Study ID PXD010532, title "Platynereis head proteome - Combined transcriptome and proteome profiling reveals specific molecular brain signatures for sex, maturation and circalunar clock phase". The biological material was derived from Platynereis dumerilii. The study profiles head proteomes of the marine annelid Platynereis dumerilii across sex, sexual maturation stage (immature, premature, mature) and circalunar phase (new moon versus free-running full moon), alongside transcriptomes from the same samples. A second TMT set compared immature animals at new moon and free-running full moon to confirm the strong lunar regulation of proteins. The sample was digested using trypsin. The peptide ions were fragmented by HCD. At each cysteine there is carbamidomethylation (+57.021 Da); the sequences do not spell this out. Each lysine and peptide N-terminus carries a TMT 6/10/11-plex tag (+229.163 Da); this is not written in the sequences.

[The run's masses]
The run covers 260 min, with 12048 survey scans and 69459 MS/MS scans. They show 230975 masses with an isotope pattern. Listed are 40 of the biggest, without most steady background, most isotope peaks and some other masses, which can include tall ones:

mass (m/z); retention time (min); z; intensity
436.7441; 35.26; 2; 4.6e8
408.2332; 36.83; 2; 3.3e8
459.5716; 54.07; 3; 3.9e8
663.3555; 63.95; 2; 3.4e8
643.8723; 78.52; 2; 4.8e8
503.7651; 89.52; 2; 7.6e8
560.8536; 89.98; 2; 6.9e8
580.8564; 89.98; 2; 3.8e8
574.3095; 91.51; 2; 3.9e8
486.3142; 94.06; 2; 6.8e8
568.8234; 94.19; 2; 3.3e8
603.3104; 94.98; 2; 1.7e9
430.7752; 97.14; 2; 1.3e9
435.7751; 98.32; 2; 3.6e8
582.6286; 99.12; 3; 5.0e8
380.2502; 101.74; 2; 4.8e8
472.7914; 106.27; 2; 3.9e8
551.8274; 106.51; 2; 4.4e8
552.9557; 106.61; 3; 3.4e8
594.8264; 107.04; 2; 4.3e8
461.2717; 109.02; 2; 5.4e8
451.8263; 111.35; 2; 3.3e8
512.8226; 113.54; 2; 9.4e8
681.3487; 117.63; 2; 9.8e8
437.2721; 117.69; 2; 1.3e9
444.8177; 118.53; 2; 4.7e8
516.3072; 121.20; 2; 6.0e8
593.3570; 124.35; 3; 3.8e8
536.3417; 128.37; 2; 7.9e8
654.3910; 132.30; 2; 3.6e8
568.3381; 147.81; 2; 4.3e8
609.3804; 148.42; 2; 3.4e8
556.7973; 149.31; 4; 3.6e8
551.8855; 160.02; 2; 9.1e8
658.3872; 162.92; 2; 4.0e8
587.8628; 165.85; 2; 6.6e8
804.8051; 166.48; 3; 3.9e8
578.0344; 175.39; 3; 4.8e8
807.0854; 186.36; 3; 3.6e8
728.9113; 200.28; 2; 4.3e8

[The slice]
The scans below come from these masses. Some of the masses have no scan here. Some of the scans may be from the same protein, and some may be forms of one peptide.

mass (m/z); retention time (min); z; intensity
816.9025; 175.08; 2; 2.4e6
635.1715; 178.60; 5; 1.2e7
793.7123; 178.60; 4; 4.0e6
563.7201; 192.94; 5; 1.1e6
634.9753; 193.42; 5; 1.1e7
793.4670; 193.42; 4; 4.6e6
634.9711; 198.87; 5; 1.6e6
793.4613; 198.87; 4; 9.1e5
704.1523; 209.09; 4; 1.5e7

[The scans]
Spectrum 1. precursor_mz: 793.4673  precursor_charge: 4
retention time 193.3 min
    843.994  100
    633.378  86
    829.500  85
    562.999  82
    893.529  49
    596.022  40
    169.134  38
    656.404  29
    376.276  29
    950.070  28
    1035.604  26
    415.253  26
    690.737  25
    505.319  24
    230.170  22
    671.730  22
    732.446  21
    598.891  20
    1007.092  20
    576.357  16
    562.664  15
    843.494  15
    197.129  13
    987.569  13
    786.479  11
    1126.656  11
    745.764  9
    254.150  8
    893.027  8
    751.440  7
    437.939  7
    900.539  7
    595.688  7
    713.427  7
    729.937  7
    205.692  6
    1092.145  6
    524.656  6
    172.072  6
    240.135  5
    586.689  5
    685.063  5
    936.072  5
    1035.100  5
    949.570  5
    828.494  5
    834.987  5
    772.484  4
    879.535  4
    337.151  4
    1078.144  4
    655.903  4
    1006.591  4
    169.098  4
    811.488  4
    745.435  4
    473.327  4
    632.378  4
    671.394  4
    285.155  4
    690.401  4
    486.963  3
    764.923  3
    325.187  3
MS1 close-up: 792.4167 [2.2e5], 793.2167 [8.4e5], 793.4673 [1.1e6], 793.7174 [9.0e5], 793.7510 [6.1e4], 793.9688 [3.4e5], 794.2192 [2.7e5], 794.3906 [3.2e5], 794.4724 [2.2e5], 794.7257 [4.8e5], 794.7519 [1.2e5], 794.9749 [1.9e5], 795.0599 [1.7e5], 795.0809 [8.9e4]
Ranking:
- KKHDDFLDVLNGLSAPVGAEK with an M+1 precursor: firm, 99%
Peak identities: y1 (376.276), y2 (505.319), y3 (576.357), y4 (633.378), y5 (732.446), y6 (829.500), y6(2+) (415.253), y7 (900.539), y8 (987.569), b4(2+) (598.891), b5(2+) (656.404), b5(3+) (437.939), b6(2+) (729.937), b6(3+) (486.963), b7(2+) (786.479), b7(3+) (524.656), b8(2+) (843.994), b8(3+) (562.999), b9(2+) (893.529), b9(3+) (596.022), b10(2+) (950.070), b11(2+) (1007.092), b11(3+) (671.730), b12(2+) (1035.604), b12(3+) (690.737), b13(2+) (1092.145), y6-H2O (811.488), b8-H2O(2+) (834.987), b14-H2O(2+) (1126.656), int. AP (169.098), int. PV-CO (169.134), int. NG (172.072), int. PV (197.129), int. PVG (254.150), int. LNG (285.155), int. APVG (325.187), whole tag (230.170)

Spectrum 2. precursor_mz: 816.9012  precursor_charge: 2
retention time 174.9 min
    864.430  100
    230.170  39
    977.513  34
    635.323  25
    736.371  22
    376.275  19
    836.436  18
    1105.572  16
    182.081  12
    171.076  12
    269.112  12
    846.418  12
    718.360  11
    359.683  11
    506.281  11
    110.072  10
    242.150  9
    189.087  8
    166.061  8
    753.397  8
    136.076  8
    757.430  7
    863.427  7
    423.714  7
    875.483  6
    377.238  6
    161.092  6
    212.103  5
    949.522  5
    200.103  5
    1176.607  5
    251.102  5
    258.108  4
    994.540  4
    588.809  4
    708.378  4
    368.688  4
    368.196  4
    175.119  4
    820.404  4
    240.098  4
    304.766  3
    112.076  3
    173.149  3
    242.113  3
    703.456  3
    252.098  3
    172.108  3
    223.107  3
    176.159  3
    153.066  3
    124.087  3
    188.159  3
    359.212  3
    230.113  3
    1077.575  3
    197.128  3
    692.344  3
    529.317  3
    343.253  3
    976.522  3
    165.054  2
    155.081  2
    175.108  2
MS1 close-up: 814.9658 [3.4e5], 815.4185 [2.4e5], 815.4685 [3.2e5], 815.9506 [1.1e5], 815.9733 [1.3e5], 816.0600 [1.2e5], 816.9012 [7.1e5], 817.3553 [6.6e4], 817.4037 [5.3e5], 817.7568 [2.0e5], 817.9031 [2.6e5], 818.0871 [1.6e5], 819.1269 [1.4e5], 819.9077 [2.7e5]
Ranking:
- FEETQIQASTSY: firm, 99%
Peak identities: y1 (182.081), y2 (269.112), b1 (377.238), b2 (506.281), b3 (635.323), b4 (736.371), b5 (864.430), b6 (977.513), b7 (1105.572), b8 (1176.607), y2-H2O (251.102), b4-H2O (718.360), b5-H2O (846.418), a4 (708.378), a5 (836.436), a6 (949.522), a7 (1077.575), int. ST-CO (161.092), int. ST-H2O (171.076), int. QA-CO (172.108), int. ST (189.087), int. QA (200.103), int. TQ-H2O (212.103), int. TQ (230.113), int. QI (242.150), imm(Y) (136.076), whole tag (230.170)

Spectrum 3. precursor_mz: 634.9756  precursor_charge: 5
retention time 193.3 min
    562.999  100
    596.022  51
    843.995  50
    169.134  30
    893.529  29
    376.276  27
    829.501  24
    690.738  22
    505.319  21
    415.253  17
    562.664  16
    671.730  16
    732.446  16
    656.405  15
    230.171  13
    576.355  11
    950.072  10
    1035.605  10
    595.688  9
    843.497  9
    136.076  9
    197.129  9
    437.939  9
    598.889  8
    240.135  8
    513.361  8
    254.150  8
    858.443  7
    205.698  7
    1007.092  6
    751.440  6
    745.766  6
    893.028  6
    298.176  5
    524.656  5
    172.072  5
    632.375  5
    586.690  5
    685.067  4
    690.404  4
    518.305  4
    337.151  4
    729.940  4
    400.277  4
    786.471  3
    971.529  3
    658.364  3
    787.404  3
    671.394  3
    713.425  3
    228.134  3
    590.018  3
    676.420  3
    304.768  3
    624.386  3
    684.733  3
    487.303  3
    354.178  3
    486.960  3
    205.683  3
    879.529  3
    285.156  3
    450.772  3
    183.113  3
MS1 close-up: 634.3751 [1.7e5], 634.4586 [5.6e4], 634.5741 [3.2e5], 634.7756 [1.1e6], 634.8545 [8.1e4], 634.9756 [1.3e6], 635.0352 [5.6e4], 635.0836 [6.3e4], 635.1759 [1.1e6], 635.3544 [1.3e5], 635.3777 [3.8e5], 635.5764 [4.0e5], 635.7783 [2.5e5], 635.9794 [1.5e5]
Ranking:
- KKHDDFLDVLNGLSAPVGAEK with an M+1 precursor: firm, 99%
Peak identities: y1 (376.276), y2 (505.319), y3 (576.355), y5 (732.446), y6 (829.501), y6(2+) (415.253), y7(2+) (450.772), b4(2+) (598.889), b5(2+) (656.405), b5(3+) (437.939), b6(2+) (729.940), b6(3+) (486.960), b7(3+) (524.656), b8(2+) (843.995), b8(3+) (562.999), b9(2+) (893.529), b9(3+) (596.022), b10(2+) (950.072), b11(2+) (1007.092), b11(3+) (671.730), b12(2+) (1035.605), b12(3+) (690.738), int. PV-CO (169.134), int. NG (172.072), int. PV (197.129), int. LN (228.134), int. PVG (254.150), int. LNG (285.156), whole tag (230.171)

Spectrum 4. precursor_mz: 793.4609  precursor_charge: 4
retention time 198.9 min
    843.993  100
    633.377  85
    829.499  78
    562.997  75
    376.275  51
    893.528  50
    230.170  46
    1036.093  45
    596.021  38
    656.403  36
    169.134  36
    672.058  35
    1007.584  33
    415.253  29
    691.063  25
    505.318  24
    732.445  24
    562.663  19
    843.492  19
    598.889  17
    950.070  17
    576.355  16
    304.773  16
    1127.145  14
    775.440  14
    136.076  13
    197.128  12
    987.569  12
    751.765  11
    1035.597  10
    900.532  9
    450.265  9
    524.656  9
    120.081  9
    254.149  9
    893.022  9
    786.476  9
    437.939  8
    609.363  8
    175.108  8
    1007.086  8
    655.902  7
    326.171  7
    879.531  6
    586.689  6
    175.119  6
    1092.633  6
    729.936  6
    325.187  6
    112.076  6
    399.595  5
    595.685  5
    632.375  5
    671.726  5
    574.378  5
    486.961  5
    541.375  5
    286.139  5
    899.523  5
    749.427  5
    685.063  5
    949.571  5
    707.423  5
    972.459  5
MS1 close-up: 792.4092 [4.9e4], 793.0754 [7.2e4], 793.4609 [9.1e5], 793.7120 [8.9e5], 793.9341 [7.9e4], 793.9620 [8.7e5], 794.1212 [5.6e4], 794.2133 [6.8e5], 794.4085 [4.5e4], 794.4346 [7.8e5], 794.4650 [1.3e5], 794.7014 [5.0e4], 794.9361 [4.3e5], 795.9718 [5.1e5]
Ranking:
- KKHDDFLDVLN(+0.98)GLSAPVGAEK: firm, 98%
Peak identities: y1 (376.275), y2 (505.318), y3 (576.355), y4 (633.377), y5 (732.445), y6 (829.499), y6(2+) (415.253), y7 (900.532), y8 (987.569), b3(2+) (541.375), b4(2+) (598.889), b4(3+) (399.595), b5(2+) (656.403), b5(3+) (437.939), b6(2+) (729.936), b6(3+) (486.961), b7(2+) (786.476), b7(3+) (524.656), b8(2+) (843.993), b8(3+) (562.997), b9(2+) (893.528), b9(3+) (596.021), b10(2+) (950.070), b11(2+) (1007.584), b11(3+) (672.058), b12(2+) (1036.093), b12(3+) (691.063), b13(2+) (1092.633), b14-H2O(2+) (1127.145), int. PV-CO (169.134), int. PV (197.128), int. PVG (254.149), int. LN(+0.98)G (286.139), int. APVG (325.187), imm(F) (120.081), whole tag (230.170)

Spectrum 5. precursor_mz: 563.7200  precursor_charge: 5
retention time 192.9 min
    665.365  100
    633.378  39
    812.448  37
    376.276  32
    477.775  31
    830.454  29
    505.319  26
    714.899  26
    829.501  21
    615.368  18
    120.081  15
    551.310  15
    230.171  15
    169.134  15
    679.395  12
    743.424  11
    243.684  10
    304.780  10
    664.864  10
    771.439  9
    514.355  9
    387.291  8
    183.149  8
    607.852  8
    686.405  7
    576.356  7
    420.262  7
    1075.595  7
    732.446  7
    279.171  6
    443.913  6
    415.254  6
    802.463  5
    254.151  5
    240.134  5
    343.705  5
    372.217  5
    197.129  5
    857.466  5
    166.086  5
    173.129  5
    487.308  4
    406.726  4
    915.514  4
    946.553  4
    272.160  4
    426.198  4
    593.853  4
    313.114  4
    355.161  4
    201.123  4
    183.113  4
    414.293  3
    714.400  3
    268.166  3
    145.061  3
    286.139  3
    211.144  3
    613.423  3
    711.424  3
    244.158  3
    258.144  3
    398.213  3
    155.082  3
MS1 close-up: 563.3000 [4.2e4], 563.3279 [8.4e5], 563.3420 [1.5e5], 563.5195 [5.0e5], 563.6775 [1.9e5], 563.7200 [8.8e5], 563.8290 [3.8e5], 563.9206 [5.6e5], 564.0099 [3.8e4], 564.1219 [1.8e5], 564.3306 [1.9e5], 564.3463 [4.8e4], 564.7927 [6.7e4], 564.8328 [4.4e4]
Ranking:
- KHDDFLDVLN(+0.98)GLSAPVGAEK with an M+1 precursor: good, 90%
Peak identities: y1 (376.276), y2 (505.319), y3 (576.356), y4 (633.378), y5 (732.446), y6 (829.501), y6(2+) (415.254), b3(2+) (420.262), b4(2+) (477.775), b5(2+) (551.310), b6(2+) (607.852), b7(2+) (665.365), b7(3+) (443.913), b8(2+) (714.899), b9(2+) (771.439), b11(2+) (857.466), y2-H2O (487.308), y2-H2O(2+) (244.158), y4-H2O (615.368), int. PV-CO (169.134), int. LS-CO (173.129), int. LS-H2O (183.113), int. PV (197.129), int. LS (201.123), int. GLS-H2O (240.134), int. PVG (254.151), int. GLS (258.144), int. APV (268.166), int. LSA (272.160), int. LN(+0.98)G (286.139), imm(F) (120.081), whole tag (230.171)

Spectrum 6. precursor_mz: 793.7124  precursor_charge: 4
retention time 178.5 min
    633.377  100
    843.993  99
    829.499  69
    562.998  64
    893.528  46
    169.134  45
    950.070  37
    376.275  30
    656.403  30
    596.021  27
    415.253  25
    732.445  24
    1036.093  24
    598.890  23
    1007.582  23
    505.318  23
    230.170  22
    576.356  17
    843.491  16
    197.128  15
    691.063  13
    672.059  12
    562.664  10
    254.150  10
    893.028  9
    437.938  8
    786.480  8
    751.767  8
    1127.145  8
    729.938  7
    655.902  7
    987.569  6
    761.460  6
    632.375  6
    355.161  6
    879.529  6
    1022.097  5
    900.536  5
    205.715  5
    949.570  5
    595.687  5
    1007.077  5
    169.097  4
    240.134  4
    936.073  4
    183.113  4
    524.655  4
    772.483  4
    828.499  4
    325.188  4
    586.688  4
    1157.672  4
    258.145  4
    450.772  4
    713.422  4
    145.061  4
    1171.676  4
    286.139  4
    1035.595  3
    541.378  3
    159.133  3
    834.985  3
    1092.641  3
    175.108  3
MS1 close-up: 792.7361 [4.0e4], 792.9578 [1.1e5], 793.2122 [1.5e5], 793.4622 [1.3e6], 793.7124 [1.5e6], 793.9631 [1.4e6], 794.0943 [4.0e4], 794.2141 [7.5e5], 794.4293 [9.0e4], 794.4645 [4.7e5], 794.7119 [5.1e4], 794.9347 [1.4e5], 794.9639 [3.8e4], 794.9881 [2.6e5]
Ranking:
- KKHDDFLDVLN(+0.98)GLSAPVGAEK with an M+1 precursor: good, 90%
Peak identities: y1 (376.275), y2 (505.318), y3 (576.356), y4 (633.377), y5 (732.445), y6 (829.499), y6(2+) (415.253), y7 (900.536), y7(2+) (450.772), y8 (987.569), y10 (1157.672), b3(2+) (541.378), b4(2+) (598.890), b5(2+) (656.403), b5(3+) (437.938), b6(2+) (729.938), b7(2+) (786.480), b7(3+) (524.655), b8(2+) (843.993), b8(3+) (562.998), b9(2+) (893.528), b9(3+) (596.021), b10(2+) (950.070), b11(2+) (1007.582), b11(3+) (672.059), b12(2+) (1036.093), b12(3+) (691.063), b13(2+) (1092.641), b15(2+) (1171.676), b8-H2O(2+) (834.985), b14-H2O(2+) (1127.145), int. AP (169.097), int. PV-CO (169.134), int. PV (197.128), int. GLS-H2O (240.134), int. PVG (254.150), int. GLS (258.145), int. LN(+0.98)G (286.139), int. APVG (325.188), whole tag (230.170)

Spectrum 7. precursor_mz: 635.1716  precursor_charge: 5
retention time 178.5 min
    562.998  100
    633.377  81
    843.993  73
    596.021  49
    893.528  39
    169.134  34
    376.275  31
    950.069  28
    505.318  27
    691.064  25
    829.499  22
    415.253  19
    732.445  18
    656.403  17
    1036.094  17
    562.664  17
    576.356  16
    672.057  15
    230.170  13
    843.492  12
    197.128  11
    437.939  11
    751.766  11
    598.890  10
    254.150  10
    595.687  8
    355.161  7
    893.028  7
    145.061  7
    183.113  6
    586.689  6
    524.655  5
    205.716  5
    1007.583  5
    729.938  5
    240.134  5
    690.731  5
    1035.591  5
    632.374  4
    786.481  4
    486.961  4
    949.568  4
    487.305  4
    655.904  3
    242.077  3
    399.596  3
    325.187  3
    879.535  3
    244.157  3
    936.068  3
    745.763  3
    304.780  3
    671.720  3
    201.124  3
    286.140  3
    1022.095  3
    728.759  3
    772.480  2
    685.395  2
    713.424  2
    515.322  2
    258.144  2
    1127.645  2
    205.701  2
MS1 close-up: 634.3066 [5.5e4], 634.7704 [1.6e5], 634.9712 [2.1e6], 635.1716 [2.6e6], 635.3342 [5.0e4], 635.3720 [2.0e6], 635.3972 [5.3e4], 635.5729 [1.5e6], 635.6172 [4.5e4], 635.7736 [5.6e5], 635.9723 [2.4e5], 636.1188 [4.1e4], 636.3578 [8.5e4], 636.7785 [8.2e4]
Ranking:
- KKHDDFLDVLN(+0.98)GLSAPVGAEK with an M+1 precursor: good, 90%
Peak identities: y1 (376.275), y2 (505.318), y3 (576.356), y4 (633.377), y5 (732.445), y6 (829.499), y6(2+) (415.253), b4(2+) (598.890), b4(3+) (399.596), b5(2+) (656.403), b5(3+) (437.939), b6(2+) (729.938), b6(3+) (486.961), b7(2+) (786.481), b7(3+) (524.655), b8(2+) (843.993), b8(3+) (562.998), b9(2+) (893.528), b9(3+) (596.021), b10(2+) (950.069), b11(2+) (1007.583), b11(3+) (672.057), b12(2+) (1036.094), b12(3+) (691.064), b13(3+) (728.759), y2-H2O (487.305), y2-H2O(2+) (244.157), b14-NH3(2+) (1127.645), int. PV-CO (169.134), int. LS-H2O (183.113), int. PV (197.128), int. LS (201.124), int. GLS-H2O (240.134), int. PVG (254.150), int. GLS (258.144), int. LN(+0.98)G (286.140), int. APVG (325.187), whole tag (230.170)

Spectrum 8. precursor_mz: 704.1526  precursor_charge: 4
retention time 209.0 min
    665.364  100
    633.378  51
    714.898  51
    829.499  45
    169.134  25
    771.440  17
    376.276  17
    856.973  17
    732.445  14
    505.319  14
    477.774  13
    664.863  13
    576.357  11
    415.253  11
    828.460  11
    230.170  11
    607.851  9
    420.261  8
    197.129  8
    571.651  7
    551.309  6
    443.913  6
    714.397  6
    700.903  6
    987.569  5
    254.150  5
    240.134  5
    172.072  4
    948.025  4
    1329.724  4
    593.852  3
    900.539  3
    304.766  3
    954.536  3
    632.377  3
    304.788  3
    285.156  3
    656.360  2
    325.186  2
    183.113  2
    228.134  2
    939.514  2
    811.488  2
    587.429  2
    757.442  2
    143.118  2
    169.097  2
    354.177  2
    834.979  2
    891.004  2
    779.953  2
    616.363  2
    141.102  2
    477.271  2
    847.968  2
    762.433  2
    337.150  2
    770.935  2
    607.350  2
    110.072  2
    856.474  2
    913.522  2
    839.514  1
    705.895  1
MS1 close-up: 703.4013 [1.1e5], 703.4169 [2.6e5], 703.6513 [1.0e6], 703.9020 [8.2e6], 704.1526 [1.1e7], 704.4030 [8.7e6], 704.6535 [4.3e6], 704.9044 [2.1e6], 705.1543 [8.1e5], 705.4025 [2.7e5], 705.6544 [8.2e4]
Ranking:
- KHDDFLDVLNGLSAPVGAEK with an M+1 precursor: firm, 99%
Peak identities: y1 (376.276), y2 (505.319), y3 (576.357), y4 (633.378), y5 (732.445), y6 (829.499), y6(2+) (415.253), y7 (900.539), y8 (987.569), b1 (587.429), b3 (839.514), b3(2+) (420.261), b4 (954.536), b4(2+) (477.774), b5(2+) (551.309), b6(2+) (607.851), b7 (1329.724), b7(2+) (665.364), b7(3+) (443.913), b8(2+) (714.898), b9(2+) (771.440), b10(2+) (828.460), b11(2+) (856.973), b11(3+) (571.651), b12(2+) (913.522), y6-H2O (811.488), b7-H2O(2+) (656.360), b8-H2O(2+) (705.895), b9-H2O(2+) (762.433), b11-H2O(2+) (847.968), b13-H2O(2+) (948.025), int. AP-CO (141.102), int. AP (169.097), int. PV-CO (169.134), int. NG (172.072), int. PV (197.129), int. LN (228.134), int. PVG (254.150), int. LNG (285.156), int. APVG (325.186), imm(H) (110.072), whole tag (230.170)

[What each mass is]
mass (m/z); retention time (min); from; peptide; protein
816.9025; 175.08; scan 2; FEETQIQASTSY; Myohemerythrin (A0A411F675)
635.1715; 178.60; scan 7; KKHDDFLDVLN(+0.98)GLSAPVGAEK with an M+1 precursor; Myohemerythrin (A0A411F675)
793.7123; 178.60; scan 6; KKHDDFLDVLN(+0.98)GLSAPVGAEK with an M+1 precursor; Myohemerythrin (A0A411F675)
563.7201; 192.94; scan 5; KHDDFLDVLN(+0.98)GLSAPVGAEK with an M+1 precursor; Myohemerythrin (A0A411F675)
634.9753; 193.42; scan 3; KKHDDFLDVLNGLSAPVGAEK with an M+1 precursor; Myohemerythrin (A0A411F675)
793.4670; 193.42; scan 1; KKHDDFLDVLNGLSAPVGAEK with an M+1 precursor; Myohemerythrin (A0A411F675)
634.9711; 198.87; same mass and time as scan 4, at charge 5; KKHDDFLDVLN(+0.98)GLSAPVGAEK; Myohemerythrin (A0A411F675)
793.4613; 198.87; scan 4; KKHDDFLDVLN(+0.98)GLSAPVGAEK; Myohemerythrin (A0A411F675)
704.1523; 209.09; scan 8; KHDDFLDVLNGLSAPVGAEK with an M+1 precursor; Myohemerythrin (A0A411F675)

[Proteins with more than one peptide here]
- Scans 1, 2, 3, 4, 5, 6, 7 and 8: 3 peptides of Myohemerythrin (A0A411F675, Platynereis dumerilii). These scans cover residues 58-69 and 78-98 of its 126 residues.